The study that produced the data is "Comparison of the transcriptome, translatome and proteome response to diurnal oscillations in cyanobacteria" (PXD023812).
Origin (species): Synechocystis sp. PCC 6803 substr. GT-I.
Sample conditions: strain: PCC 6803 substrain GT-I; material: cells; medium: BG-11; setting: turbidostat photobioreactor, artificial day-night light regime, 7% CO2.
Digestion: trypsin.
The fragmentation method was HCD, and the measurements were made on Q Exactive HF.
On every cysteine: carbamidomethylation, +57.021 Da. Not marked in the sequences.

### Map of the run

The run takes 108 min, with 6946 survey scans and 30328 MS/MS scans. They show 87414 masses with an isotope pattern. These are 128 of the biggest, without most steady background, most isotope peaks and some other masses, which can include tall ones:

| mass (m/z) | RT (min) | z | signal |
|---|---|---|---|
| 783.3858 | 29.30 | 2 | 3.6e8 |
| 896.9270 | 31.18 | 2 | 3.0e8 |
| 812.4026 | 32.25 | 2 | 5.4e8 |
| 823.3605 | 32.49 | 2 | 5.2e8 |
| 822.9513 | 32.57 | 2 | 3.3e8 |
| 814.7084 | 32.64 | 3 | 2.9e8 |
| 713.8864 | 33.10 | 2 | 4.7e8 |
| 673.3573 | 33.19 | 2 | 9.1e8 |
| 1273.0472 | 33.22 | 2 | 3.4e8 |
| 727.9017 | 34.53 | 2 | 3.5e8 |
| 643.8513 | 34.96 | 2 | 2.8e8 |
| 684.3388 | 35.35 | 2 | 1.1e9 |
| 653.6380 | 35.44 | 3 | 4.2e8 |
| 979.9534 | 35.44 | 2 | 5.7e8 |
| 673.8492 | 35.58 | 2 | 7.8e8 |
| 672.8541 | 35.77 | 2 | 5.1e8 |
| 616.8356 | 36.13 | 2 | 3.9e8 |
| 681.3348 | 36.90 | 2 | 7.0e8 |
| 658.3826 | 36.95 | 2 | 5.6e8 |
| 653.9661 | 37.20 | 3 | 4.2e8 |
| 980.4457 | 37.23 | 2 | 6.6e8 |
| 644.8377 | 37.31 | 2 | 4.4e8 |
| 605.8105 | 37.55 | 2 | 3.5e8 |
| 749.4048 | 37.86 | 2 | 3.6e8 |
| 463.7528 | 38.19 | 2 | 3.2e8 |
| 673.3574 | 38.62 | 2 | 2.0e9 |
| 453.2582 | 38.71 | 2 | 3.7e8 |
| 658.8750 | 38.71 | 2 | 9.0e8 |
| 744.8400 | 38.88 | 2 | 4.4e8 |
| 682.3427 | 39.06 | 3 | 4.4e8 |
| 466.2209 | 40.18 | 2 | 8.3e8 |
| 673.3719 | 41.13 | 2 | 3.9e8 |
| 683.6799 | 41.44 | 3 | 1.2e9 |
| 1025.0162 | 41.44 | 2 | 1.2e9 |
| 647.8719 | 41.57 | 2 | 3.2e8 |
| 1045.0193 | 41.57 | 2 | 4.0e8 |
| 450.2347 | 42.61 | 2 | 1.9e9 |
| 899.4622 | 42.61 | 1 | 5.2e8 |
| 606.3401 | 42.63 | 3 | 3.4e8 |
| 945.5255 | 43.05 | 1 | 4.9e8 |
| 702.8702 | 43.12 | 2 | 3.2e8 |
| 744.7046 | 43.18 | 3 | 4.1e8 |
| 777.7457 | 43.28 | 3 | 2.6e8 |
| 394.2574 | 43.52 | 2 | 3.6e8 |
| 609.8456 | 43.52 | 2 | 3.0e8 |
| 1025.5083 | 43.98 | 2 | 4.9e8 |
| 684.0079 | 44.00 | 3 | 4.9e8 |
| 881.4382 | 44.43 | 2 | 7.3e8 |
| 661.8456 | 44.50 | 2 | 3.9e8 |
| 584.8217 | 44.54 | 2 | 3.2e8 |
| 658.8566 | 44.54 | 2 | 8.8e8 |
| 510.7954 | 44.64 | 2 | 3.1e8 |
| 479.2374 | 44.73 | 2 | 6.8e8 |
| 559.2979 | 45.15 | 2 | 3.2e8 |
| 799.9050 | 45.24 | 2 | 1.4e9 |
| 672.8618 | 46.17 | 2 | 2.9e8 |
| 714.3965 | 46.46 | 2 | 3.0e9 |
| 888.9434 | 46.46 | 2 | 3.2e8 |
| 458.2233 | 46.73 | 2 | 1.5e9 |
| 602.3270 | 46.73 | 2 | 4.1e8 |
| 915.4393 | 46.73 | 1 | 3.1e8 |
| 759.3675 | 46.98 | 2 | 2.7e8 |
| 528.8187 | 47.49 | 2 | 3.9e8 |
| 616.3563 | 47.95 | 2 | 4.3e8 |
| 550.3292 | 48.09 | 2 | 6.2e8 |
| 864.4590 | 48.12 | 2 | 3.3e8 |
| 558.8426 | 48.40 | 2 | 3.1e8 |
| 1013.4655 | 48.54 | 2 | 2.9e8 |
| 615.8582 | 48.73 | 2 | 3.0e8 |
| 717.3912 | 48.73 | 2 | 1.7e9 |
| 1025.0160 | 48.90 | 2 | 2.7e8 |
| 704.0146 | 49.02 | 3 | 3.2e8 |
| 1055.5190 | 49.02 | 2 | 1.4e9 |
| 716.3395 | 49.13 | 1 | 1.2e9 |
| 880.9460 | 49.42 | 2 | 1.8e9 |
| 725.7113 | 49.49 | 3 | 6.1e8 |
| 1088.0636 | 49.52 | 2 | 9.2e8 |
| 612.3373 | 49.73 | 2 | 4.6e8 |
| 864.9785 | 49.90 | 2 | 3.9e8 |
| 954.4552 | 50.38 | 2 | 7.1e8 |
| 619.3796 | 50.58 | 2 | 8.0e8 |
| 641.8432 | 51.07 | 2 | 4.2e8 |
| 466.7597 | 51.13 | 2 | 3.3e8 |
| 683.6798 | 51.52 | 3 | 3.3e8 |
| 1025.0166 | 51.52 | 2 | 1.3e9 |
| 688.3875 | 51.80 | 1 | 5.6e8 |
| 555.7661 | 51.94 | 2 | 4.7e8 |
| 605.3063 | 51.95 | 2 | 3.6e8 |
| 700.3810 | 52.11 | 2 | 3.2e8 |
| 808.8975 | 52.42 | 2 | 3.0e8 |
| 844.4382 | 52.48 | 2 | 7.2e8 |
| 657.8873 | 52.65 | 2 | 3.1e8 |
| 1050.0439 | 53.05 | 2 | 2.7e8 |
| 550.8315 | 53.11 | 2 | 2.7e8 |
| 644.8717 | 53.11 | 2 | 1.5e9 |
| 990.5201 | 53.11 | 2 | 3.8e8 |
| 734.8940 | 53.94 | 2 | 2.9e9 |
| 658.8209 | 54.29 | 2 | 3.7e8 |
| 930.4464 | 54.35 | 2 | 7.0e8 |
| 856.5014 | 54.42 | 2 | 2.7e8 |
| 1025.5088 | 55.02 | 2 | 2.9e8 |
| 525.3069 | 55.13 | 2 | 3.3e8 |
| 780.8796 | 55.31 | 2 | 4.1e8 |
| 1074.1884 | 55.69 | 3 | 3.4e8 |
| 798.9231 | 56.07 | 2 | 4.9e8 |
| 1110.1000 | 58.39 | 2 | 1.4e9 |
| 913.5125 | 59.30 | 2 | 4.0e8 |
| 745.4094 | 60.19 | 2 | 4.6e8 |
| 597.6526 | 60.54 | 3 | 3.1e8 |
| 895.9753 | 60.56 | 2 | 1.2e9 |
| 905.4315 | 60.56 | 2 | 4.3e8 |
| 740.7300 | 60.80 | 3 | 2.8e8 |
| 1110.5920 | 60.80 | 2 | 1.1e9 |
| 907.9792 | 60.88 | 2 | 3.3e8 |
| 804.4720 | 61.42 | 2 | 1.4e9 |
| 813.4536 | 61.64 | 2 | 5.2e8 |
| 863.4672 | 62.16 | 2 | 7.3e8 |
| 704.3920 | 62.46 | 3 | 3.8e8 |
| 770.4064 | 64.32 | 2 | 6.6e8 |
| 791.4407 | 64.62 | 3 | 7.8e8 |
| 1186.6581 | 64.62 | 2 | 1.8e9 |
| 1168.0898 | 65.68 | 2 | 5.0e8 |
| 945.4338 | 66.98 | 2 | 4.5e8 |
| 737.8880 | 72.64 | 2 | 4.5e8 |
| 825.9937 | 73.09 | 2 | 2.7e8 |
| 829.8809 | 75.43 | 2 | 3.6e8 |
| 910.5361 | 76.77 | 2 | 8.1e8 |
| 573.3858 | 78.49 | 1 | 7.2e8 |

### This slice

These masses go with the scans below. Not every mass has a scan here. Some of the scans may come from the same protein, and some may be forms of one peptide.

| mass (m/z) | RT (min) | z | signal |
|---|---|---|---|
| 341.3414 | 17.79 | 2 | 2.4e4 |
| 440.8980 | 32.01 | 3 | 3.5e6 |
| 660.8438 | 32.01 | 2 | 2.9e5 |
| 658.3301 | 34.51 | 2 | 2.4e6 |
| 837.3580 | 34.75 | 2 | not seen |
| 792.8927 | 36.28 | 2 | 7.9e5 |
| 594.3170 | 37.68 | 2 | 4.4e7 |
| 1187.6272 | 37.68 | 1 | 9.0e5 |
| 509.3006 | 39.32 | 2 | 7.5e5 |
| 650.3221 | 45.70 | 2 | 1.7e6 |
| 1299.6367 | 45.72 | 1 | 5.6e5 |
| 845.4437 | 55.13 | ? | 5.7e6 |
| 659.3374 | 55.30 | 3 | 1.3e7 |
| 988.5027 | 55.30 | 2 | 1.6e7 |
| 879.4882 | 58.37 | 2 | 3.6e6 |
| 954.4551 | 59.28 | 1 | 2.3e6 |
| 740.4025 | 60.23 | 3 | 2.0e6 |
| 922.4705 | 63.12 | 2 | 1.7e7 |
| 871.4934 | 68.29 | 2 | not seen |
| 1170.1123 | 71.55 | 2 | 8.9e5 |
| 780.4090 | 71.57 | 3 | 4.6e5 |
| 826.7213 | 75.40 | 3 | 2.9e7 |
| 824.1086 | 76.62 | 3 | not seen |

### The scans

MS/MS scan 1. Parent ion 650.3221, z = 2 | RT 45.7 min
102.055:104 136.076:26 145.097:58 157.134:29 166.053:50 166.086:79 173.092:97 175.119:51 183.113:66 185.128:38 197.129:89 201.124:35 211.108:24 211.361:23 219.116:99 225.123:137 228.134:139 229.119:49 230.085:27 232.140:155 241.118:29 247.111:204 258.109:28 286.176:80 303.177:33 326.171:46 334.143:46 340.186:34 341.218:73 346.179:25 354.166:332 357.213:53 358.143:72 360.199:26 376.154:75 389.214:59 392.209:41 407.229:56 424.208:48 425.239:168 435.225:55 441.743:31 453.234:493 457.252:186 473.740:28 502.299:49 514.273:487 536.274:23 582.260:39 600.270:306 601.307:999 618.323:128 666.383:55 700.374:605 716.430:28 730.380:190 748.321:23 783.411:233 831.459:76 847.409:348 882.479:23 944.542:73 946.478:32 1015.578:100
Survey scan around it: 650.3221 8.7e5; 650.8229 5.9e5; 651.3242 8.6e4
Peak annotations:
y1+ +R 175.119
y2+ +G 232.140
y3+ +A 303.177
y4+ +G 360.199
y5+ +P 457.252
y6+ +G 514.273
y7+ +S 601.307
y8+ +V 700.374
y9+ +M[+15.9949] 847.409
y9++ 424.208
y10+ +V 946.478
y10++ 473.740
b2+ +[-17.0265]-QL 225.123
b3+ +E 354.166
b4+ +V 453.234
b5+ +M[+15.9949] 600.270
y9-CH4SO+ 783.411
y9-CH4SO++ 392.209
y10-CH4SO+ 882.479
y10-CH4SO++ 441.743
b4-H2O+ 435.225
b5-CH4SO+ 536.274
b5-H2O+ 582.260
a2+ 197.129
a3+ 326.171
a4+ 425.239
prec-CH4SO++ 618.323
int EV-CO 201.124
int EV-H2O 211.108
int VM[+15.9949]-CO 219.116
int EV 229.119
int VM[+15.9949] 247.111
int M[+15.9949]VS 334.143
int VM[+15.9949]V 346.179
int EVM[+15.9949]-H2O 358.143
int EVM[+15.9949] 376.154
Imm-E 102.055
Peptide call: [-17.0265]-QLEVM[+15.9949]VSGPGAGR (99%)
Looks chimeric with: TAIAIDTIINQK (2+), giving b2+ 173.092, b3+ 286.176, b4+ 357.213, y3+ 389.214, y4+ 502.299, y6+ 716.430, y7+ 831.459, y8+ 944.542, y9+ 1015.578

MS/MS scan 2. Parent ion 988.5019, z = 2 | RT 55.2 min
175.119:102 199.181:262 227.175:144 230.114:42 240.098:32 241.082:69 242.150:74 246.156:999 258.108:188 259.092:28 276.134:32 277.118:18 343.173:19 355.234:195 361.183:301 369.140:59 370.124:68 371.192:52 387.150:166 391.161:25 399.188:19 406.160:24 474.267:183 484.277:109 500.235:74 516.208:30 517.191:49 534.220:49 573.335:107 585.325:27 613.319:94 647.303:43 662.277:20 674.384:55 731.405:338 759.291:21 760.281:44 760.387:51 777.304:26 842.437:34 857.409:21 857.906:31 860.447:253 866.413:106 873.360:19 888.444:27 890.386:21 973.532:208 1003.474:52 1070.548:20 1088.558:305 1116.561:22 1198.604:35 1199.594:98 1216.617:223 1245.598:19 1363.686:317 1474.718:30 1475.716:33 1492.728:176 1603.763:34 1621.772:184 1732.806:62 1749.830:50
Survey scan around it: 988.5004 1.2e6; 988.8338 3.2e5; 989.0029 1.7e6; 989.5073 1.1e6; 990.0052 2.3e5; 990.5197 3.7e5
Peak annotations:
y1+ +R 175.119
y2+ +A 246.156
y3+ +N[+0.9840] 361.183
y4+ +L 474.267
y5+ +V 573.335
y6+ +T 674.384
y7+ +G 731.405
y8+ +E 860.447
y9+ +L 973.532
y10+ +D 1088.558
y11+ +Q 1216.617
y12+ +F 1363.686
y13+ +E 1492.728
y14+ +E 1621.772
y15+ +Q 1749.830
b2+ +II 227.175
b3+ +Q 355.234
b4+ +E 484.277
b5+ +E 613.319
b6+ +F 760.387
b7+ +Q 888.444
b8+ +D 1003.474
b9+ +L 1116.561
b10+ +E 1245.598
y3-H2O+ 343.173
y8-H2O+ 842.437
y10-H2O+ 1070.548
y11-H2O+ 1198.604
y11-NH3+ 1199.594
y13-H2O+ 1474.718
y14-H2O+ 1603.763
y15-NH3+ 1732.806
y15-H2O++ 866.413
a2+ 199.181
a5+ 585.325
int QE-CO 230.114
int QE-H2O 240.098
int EE-H2O 241.082
int IQ 242.150
int QE 258.108
int EE 259.092
int FQ 276.134
int EF 277.118
int QEE-H2O 369.140
int IQE 371.192
int QEE 387.150
int FQD 391.161
int EEF 406.160
int IQEE 500.235
int QEEF 534.220
y13-H2O+ 13C 1475.716
Peptide call: IIQEEFQDLEGTVLN[+0.9840]AR (99%)

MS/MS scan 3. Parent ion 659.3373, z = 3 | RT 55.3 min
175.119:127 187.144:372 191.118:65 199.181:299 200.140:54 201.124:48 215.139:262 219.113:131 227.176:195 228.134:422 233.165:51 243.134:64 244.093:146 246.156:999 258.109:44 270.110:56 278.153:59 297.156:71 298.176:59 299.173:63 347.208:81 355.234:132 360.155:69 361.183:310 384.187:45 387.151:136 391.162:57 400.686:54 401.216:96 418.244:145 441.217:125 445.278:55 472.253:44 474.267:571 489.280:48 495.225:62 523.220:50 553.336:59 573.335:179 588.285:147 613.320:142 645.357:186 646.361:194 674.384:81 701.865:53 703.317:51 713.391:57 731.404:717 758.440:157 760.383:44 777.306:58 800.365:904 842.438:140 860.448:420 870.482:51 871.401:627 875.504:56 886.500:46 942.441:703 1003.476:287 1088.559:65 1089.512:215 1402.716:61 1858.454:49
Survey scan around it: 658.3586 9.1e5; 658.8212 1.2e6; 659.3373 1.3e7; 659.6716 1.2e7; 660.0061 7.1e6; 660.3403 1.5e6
Same neutral mass as scan 2, at another charge and at about the same time. The peaks in common include scan 2's y2+, y3+, y4+, y5+, y6+, y7+, y8+ and y10+.
Peak annotations:
y1+ +R 175.119
y2+ +A 246.156
y3+ +N[+0.9840] 361.183
y4+ +L 474.267
y5+ +V 573.335
y6+ +T 674.384
y7+ +G 731.404
y8+ +E 860.448
y10+ +DL 1088.559
b2+ +II 227.176
b3+ +Q 355.234
b5+ +EE 613.320
b6+ +F 760.383
b8+ +QD 1003.476
y7-H2O+ 713.391
y8-H2O+ 842.438
a2+ 199.181
int TV 201.124
int LE-CO 215.139
int LE 243.134
int QD 244.093
int QE 258.109
int QEE 387.151
int FQD 391.162
Peptide call: IIQEEFQDLEGTVLN[+0.9840]AR (99%)

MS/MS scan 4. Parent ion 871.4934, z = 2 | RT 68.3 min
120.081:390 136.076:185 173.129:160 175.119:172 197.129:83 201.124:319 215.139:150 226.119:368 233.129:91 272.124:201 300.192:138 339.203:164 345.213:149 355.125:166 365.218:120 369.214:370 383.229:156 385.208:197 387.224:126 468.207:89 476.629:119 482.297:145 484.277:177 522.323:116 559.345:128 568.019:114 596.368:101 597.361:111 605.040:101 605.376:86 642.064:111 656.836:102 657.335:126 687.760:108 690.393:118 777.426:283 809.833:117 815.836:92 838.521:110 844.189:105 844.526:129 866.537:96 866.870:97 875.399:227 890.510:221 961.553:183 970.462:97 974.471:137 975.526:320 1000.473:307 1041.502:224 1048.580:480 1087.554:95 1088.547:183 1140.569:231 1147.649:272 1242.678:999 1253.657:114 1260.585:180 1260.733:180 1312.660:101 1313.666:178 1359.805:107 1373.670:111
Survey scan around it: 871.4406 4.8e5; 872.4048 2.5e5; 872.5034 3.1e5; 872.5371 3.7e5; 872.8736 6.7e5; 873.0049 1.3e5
Peak annotations:
y9+ 975.526
y12+ +PGL 1242.678
b2+ +SL 201.124
b3+ +V 300.192
b4+ +S 387.224
b6+ +LP 597.361
b4-H2O+ 369.214
b5-H2O+ 482.297
b11-H2O+ 1048.580
a2+ 173.129
int GLPA 339.203
int PGLP 365.218
Peptide call: SLVSLPGLPAMISEISK (90%)

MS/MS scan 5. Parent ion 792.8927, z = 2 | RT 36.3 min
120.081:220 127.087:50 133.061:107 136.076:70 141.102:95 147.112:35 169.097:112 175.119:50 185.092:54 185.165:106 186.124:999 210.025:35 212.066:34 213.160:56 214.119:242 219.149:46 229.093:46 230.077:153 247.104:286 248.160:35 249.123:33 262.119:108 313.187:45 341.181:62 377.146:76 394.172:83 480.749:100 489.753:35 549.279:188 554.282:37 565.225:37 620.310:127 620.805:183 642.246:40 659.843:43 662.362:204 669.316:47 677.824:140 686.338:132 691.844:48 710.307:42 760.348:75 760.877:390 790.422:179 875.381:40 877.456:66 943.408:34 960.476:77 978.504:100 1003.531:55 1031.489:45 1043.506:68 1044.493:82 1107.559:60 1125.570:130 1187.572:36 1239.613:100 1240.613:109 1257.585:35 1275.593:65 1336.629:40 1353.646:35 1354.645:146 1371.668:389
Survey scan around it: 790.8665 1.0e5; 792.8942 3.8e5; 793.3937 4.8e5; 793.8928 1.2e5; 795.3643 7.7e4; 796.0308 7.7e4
Peak annotations:
y1+ +N 133.061
y2+ +N 247.104
y3+ +F 394.172
y6+ +QST 710.307
y9+ +AHI 1031.489
y11+ +GV 1187.572
y13+ +PS 1371.668
y13++ 686.338
b2+ +NV 214.119
b10+ 1003.531
y2-H2O+ 229.093
y2-NH3+ 230.077
y3-NH3+ 377.146
y5-NH3+ 565.225
y12-NH3+ 1257.585
y13-H2O+ 1353.646
y13-NH3+ 1354.645
y13-NH3++ 677.824
a2+ 186.124
int PS 185.092
int TF 249.123
int FN 262.119
int VPSG 341.181
int PSGVAH 549.279
Imm-F 120.081
Peptide call: NVPSGVAHIQSTFNN (99%)

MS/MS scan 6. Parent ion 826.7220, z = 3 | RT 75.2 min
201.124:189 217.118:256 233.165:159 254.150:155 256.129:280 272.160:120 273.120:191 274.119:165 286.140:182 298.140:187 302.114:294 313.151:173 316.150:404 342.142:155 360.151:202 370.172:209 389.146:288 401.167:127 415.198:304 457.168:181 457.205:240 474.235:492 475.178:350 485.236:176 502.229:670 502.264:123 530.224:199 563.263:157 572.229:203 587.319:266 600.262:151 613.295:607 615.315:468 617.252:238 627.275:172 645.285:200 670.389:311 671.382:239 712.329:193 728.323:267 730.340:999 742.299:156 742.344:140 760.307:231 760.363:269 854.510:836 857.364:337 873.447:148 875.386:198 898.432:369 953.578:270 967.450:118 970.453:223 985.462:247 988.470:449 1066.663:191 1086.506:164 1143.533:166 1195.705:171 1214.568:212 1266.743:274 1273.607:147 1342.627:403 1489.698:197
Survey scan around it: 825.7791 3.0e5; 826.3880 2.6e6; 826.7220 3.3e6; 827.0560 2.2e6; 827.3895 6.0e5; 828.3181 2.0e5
Peak annotations: no assignments
Peptide call: unassigned

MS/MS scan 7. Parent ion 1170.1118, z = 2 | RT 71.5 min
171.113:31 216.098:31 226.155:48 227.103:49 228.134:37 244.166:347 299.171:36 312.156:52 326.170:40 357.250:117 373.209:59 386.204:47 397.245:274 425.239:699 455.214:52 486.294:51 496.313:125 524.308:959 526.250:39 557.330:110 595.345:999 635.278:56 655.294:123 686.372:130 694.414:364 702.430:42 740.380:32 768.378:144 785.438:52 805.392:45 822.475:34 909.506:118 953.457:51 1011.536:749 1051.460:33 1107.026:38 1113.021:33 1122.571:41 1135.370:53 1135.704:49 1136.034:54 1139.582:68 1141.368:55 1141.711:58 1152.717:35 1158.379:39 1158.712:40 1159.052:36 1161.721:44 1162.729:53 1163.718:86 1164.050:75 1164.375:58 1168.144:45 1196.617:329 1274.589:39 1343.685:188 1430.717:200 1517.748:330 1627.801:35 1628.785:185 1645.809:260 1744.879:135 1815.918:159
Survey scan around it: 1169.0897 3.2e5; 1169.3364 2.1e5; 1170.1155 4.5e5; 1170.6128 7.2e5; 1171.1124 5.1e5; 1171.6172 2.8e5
Peak annotations:
y2+ +PK 244.166
y3+ +L 357.250
y4+ +E 486.294
y5+ +A 557.330
y6+ +E 686.372
y7+ +V 785.438
y9+ +PE 1011.536
y11+ +GQ 1196.617
y12+ +F 1343.685
y13+ +S 1430.717
y14+ +S 1517.748
y15+ +Q 1645.809
y16+ +V 1744.879
y17+ +A 1815.918
b3+ +[-17.0265]-QSI 312.156
b4+ +I 425.239
b5+ +V 524.308
b6+ +A 595.345
b7+ +V 694.414
b8+ +Q 822.475
b9+ +S 909.506
y2-H2O+ 226.155
y10-NH3+ 1122.571
y15-H2O+ 1627.801
y15-NH3+ 1628.785
a4+ 397.245
a5+ 496.313
int VA 171.113
int QS 216.098
int PE 227.103
int VQ 228.134
int AVQ 299.171
int PEV 326.170
int AVQS 386.204
int PEVE 455.214
int PEVEA 526.250
int PEVEAE 655.294
Peptide call: [-17.0265]-QSIIVAVQSSFGQPEVEAELPK (99%)

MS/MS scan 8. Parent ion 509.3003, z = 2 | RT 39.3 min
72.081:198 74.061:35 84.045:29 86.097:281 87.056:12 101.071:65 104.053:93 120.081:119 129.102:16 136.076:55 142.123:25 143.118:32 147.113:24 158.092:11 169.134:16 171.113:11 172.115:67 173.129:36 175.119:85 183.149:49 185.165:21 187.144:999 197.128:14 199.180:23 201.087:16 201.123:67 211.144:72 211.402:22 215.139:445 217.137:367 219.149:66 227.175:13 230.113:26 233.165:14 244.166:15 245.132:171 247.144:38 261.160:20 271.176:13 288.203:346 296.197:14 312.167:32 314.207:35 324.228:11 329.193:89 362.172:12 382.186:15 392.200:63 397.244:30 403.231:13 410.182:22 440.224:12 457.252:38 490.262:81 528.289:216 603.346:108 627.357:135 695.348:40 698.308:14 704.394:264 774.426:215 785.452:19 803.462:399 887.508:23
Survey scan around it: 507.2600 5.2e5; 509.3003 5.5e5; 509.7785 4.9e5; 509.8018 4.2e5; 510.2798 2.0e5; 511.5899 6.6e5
Peak annotations:
y1+ +R 175.119
y2+ +I 288.203
y3+ +D 403.231
y4+ +S 490.262
y5+ +I 603.346
y6+ +T 704.394
y7+ +V 803.462
b2+ +TI 215.139
b3+ +V 314.207
y1-NH3+ 158.092
y2-NH3+ 271.176
y7-H2O+ 785.452
b2-H2O+ 197.128
b3-H2O+ 296.197
b4-H2O+ 397.244
a1+ 74.061
a2+ 187.144
int VT-CO 173.129
int VT 201.123
Imm-V 72.081
Imm-L/I 86.097
Peptide call: TIVTISDIR (99%)

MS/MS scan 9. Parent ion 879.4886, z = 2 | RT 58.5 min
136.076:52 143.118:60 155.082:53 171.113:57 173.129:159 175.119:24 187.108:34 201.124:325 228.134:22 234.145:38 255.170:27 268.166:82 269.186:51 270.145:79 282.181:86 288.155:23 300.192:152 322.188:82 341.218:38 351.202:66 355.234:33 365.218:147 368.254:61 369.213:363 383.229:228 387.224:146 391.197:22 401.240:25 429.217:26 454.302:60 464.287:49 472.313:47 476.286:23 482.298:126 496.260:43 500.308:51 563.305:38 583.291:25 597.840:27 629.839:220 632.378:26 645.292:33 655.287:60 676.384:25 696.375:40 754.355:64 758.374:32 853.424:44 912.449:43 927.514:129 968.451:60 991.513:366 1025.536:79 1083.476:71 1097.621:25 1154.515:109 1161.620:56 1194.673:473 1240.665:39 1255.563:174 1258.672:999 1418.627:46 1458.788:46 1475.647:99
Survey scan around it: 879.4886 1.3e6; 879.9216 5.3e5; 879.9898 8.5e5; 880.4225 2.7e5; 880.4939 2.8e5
Compared with scan 4, the neutral mass is about 15.99 Da heavier. Recurring here: scan 4's b2+, b3+ and b4+. Moved by the same mass: that scan's y9+ to 991.513, y12+ to 1258.672.
Peak annotations:
y2+ +SK 234.145
y5+ +SEI 563.305
y6+ +I 676.384
y9+ +PAM[+15.9949] 991.513
y9++ 496.260
y11+ +GL 1161.620
y12+ +P 1258.672
y12++ 629.839
y14+ +SL 1458.788
b2+ +SL 201.124
b3+ +V 300.192
b4+ +S 387.224
b5+ +L 500.308
y9-CH4SO+ 927.514
y11-CH4SO+ 1097.621
y12-CH4SO+ 1194.673
y12-H2O+ 1240.665
y12-CH4SO++ 597.840
b3-H2O+ 282.181
b4-H2O+ 369.213
b5-H2O+ 482.298
a2+ 173.129
a5+ 472.313
int PG 155.082
int VS 187.108
int LPG 268.166
int PGLP 365.218
int LPAM[+15.9949] 429.217
int PGLPAM[+15.9949] 583.291
int PAM[+15.9949]ISE 645.292
Peptide call: SLVSLPGLPAM[+15.9949]ISEISK (99%)
Looks chimeric with: GILGYTADDVVSMDFR (2+), giving b2+ 171.113, y1+ 175.119, y2+ 322.188, b4+ 341.218, y5+ 655.287, y6+ 754.355, y7+ 853.424, y8+ 968.451, y9+ 1083.476, y10+ 1154.515, y11+ 1255.563, y12+ 1418.627, y13+ 1475.647

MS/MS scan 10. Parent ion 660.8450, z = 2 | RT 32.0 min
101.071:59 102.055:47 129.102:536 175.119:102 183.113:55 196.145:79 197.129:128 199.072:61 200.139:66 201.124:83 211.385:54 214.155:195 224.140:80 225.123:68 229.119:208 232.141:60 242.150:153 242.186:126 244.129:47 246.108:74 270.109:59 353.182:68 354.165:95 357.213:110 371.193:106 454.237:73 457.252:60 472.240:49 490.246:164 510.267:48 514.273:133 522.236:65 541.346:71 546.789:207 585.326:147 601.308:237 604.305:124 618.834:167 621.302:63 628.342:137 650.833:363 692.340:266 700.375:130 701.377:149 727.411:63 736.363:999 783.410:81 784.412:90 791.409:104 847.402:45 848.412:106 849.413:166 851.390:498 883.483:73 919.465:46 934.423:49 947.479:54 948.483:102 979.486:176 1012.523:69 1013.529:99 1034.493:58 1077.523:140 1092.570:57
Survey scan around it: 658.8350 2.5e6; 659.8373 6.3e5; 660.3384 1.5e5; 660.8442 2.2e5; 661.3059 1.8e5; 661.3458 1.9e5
Peak annotations:
y1+ +R 175.119
y4+ +TYA 510.267
y6+ +PE 736.363
y7+ +D 851.390
y8+ +K 979.486
y8++ 490.246
y9+ +I 1092.570
y9++ 546.789
y10++ +D 604.305
b2+ +ID 229.119
b5+ +IKD 585.326
y5-H2O+ 621.302
a2+ 201.124
int DIK 357.213
int DIKD 472.240
Imm-E 102.055
Peptide call: IDIKDPETYAR (99%)

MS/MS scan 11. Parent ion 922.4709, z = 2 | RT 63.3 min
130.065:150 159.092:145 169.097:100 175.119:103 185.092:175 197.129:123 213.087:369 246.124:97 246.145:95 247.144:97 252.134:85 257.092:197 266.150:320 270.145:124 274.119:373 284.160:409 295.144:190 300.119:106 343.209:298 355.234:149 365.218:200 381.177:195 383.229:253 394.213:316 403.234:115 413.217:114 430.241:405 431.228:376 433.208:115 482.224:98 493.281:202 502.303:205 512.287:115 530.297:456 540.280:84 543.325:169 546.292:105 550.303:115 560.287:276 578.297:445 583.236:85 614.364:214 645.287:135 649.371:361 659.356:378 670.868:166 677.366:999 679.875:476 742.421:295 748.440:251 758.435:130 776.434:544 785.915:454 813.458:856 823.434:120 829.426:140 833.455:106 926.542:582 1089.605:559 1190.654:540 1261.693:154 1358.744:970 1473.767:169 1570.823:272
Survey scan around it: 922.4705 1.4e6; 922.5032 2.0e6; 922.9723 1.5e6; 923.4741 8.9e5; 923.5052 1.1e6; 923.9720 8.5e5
Peak annotations:
y1+ +R 175.119
y3+ +PA 343.209
y4+ +S 430.241
y5+ +L 543.325
y6+ +A 614.364
y7+ +Q 742.421
y8+ +A 813.458
y9+ +I 926.542
y10+ +Y 1089.605
y11+ +T 1190.654
y12+ +A 1261.693
y13+ +P 1358.744
y13++ 679.875
y14+ +D 1473.767
y15+ +P 1570.823
y15++ 785.915
y16++ +S 829.426
b2+ +WS 274.119
y4-NH3+ 413.217
y13-H2O++ 670.868
a2+ 246.124
int PA 169.097
int SP 185.092
int PD 213.087
int PAT-H2O 252.134
int PAT 270.145
int SPD 300.119
int PDPA 381.177
int PATY 433.208
int PDPAT 482.224
int PATYI 546.292
int PDPATY 645.287
Imm-W 159.092
Peptide call: WSPDPATYIAQALSPAR (99%)

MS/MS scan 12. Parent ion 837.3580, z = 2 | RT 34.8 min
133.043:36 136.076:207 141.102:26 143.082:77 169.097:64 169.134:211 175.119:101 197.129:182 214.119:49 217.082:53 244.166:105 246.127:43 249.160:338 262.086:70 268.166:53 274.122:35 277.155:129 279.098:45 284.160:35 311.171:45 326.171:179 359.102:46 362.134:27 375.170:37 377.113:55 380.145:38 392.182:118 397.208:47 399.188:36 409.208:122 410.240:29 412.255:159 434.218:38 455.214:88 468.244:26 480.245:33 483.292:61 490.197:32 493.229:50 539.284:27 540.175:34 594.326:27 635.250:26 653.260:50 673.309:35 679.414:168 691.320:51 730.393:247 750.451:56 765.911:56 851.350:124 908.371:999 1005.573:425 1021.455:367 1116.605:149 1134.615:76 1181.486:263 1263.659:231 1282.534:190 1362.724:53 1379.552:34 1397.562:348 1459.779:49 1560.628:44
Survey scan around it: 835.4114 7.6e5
Peak annotations:
y1+ +R 175.119
y3+ +CV 434.218
y5+ +T[+27.9949]Q 691.320
y6+ +C 851.350
y7+ +G 908.371
y8+ +I 1021.455
y9+ +C 1181.486
y10+ +T 1282.534
y11+ +D 1397.562
y12+ +Y 1560.628
b2+ +IY 277.155
b3+ +D 392.182
b4+ +T 493.229
b5+ +C 653.260
y5-H2O+ 673.309
y11-H2O+ 1379.552
b5-H2O+ 635.250
a2+ 249.160
int DT 217.082
int CI-CO 246.127
int TC 262.086
int CI 274.122
int YD 279.098
int DTC-H2O 359.102
int YDT-H2O 362.134
int TCI 375.170
int DTC 377.113
int YDT 380.145
int DTCI 490.197
int YDTC 540.175
Imm-C(cam) 133.043
Imm-Y 136.076
Peptide call: IYDTCIGCT[+27.9949]QCVR (90%)

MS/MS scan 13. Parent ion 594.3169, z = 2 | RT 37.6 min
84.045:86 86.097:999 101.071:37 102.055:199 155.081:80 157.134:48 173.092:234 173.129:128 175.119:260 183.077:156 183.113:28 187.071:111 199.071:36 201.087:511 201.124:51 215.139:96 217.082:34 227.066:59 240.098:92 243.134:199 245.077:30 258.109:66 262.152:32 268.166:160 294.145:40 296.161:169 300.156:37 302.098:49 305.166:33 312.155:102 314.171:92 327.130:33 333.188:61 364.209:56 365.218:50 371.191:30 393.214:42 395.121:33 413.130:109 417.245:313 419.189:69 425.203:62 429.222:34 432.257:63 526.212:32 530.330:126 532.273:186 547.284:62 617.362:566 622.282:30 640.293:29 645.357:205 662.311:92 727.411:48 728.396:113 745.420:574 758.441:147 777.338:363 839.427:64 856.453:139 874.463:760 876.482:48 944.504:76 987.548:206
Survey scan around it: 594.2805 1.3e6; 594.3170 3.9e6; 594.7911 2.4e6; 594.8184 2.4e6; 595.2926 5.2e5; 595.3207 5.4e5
Peak annotations:
y1+ +R 175.119
y3+ +LE 417.245
y4+ +I 530.330
y5+ +S 617.362
y6+ +Q 745.420
y7+ +E 874.463
y8+ +I 987.548
b2+ +EA 201.087
b3+ +I 314.171
y6-H2O+ 727.411
y6-NH3+ 728.396
y6-H2O++ 364.209
y7-H2O+ 856.453
y7-NH3++ 429.222
b2-H2O+ 183.077
b3-H2O+ 296.161
b4-H2O+ 425.203
b6-H2O+ 640.293
a1+ 102.055
a2+ 173.092
int SI-CO 173.129
int SI-H2O 183.113
int SI 201.124
int IE-CO 215.139
int EQ-H2O 240.098
int IE 243.134
int EQ 258.109
int IEQ 371.191
Imm-E-H2O 84.045
Imm-L/I 86.097
Imm-Q 101.071
Peptide call: EAIEQSILER (99%)
Looks chimeric with: EDGELIIDER (2+), giving b2+ 245.077, b3+ 302.098, y3+ 419.189, y4+ 532.273, y5+ 645.357, y6+ 758.441, y8+ 944.504

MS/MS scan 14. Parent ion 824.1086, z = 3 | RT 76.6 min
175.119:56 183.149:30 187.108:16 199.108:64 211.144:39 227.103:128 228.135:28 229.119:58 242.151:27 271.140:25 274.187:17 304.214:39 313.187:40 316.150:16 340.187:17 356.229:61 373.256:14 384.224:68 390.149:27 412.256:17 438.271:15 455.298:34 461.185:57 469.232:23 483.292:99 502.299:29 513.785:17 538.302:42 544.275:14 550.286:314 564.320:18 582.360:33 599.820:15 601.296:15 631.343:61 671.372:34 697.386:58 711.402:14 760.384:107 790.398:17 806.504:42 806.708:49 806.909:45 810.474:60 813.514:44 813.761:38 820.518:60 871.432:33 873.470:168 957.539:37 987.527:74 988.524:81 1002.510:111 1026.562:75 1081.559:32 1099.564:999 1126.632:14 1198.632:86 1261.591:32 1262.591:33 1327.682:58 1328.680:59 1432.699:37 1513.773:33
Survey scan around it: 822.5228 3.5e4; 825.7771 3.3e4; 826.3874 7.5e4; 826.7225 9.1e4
Peak annotations:
y1+ +R 175.119
y2+ +V 274.187
y3+ +V 373.256
y4+ +E 502.299
y5+ +E 631.343
y6+ +E 760.384
y7+ +I 873.470
y8+ +E 1002.510
y9+ +P 1099.564
y9++ 550.286
y10+ +V 1198.632
y10++ 599.820
y11+ +E 1327.682
y13+ +SV 1513.773
b4+ 271.140
b5+ +L 384.224
b6+ +V 483.292
b7+ +V 582.360
b8+ +D 697.386
b9+ +L 810.474
b10+ +F 957.539
y3-NH3+ 356.229
y9-H2O+ 1081.559
b11-H2O+ 1026.562
a6+ 455.298
int SV 187.108
int PE-CO 199.108
int PE 227.103
int DL 229.119
int AGL 242.151
int AAGL 313.187
int SVE 316.150
int PEI 340.187
int PEIE 469.232
y11+ 13C 1328.680
Peptide call: AAAGLVVDLFSVEVPEIEEEVVR (99%)

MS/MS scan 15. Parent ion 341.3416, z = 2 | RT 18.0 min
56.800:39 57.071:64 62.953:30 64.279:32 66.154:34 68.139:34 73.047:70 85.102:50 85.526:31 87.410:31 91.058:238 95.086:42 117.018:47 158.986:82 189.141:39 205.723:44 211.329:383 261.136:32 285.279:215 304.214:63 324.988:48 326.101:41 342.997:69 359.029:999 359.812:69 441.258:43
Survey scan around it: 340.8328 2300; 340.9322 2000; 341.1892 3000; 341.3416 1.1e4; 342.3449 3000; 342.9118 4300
Peak annotations: no assignments
Peptide call: unknown

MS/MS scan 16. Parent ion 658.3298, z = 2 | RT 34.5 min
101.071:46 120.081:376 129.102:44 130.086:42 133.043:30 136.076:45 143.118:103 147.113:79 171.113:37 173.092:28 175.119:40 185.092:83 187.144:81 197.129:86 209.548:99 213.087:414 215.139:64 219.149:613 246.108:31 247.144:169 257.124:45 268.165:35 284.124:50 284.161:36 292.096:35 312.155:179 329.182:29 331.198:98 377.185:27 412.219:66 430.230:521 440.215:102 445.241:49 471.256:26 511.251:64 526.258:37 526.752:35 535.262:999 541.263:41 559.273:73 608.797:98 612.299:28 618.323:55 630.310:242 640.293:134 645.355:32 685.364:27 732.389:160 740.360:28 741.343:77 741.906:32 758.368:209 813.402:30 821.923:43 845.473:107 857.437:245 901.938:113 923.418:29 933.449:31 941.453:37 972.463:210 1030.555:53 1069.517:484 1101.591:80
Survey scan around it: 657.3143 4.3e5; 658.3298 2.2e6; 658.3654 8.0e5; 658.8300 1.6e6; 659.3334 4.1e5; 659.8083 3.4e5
Peak annotations:
y1+ +K 147.113
y4+ +PGE 430.230
y5+ +E 559.273
y6+ +A 630.310
y7+ +Q 758.368
y8+ +V 857.437
y9+ +D 972.463
y10+ +P 1069.517
y10++ 535.262
y11++ +F 608.797
b2+ +VF 247.144
y1-H2O+ 129.102
y1-NH3+ 130.086
y4-H2O+ 412.219
y5-H2O+ 541.263
y6-H2O+ 612.299
y7-NH3+ 741.343
y10-H2O++ 526.258
y10-NH3++ 526.752
b7-NH3+ 740.360
a2+ 219.149
int PD-CO 185.092
int PD 213.087
int EPG 284.124
int PDV 312.155
int PDVQ 440.215
int PDVQA 511.251
int PDVQAE 640.293
Imm-Q 101.071
Imm-F 120.081
Peptide call: VFPDVQAEPGEK (99%)
Looks chimeric with: LTAGQISSLNPSK (2+), giving b2+ 215.139, y3+ 331.198, y4+ 445.241, b5+ 471.256, y6+ 645.355, y7+ 732.389, y8+ 845.473, y10+ 1030.555, y11+ 1101.591

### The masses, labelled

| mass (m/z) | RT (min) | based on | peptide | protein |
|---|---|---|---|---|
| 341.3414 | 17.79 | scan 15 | not assigned | - |
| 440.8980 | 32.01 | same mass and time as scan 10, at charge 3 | IDIKDPETYAR | nusA |
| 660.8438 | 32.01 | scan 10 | IDIKDPETYAR | nusA |
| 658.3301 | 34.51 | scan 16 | VFPDVQAEPGEK | Sll0783 protein (Q55950) |
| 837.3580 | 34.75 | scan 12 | IYDTCIGCT[+27.9949]QCVR | psaC |
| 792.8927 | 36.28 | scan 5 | NVPSGVAHIQSTFNN | rpsK |
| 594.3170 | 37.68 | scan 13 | EAIEQSILER | nusA |
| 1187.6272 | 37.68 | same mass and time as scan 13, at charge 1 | EAIEQSILER | nusA |
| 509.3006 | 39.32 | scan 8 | TIVTISDIR | rpsK |
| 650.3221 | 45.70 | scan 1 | [-17.0265]-QLEVM[+15.9949]VSGPGAGR | rpsK |
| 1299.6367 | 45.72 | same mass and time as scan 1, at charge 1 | [-17.0265]-QLEVM[+15.9949]VSGPGAGR | rpsK |
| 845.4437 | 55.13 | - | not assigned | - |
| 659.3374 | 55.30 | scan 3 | IIQEEFQDLEGTVLN[+0.9840]AR | nusA |
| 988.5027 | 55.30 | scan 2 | IIQEEFQDLEGTVLN[+0.9840]AR | nusA |
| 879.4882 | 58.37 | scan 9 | SLVSLPGLPAM[+15.9949]ISEISK | nusA |
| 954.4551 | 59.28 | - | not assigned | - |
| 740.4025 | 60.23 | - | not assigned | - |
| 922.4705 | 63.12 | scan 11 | WSPDPATYIAQALSPAR | nusA |
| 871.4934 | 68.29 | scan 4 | SLVSLPGLPAMISEISK | nusA |
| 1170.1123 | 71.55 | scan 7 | [-17.0265]-QSIIVAVQSSFGQPEVEAELPK | nusA |
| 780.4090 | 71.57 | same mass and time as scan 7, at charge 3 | [-17.0265]-QSIIVAVQSSFGQPEVEAELPK | nusA |
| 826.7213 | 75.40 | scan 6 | not assigned | - |
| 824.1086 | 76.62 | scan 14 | AAAGLVVDLFSVEVPEIEEEVVR | nusA |

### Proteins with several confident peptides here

- Scans 1, 5 and 8: 3 peptides of Small ribosomal subunit protein uS11 (rpsK, P73298). These scans cover residues 16-39 and 82-94 of its 130 residues.
- Scans 2, 3, 4, 7, 9, 10, 11, 13 and 14: 7 peptides of Transcription termination/antitermination protein NusA (nusA, P72688). These scans cover residues 2-18, 142-158, 165-186, 223-245, 306-322, 367-377 and 380-389 of its 458 residues.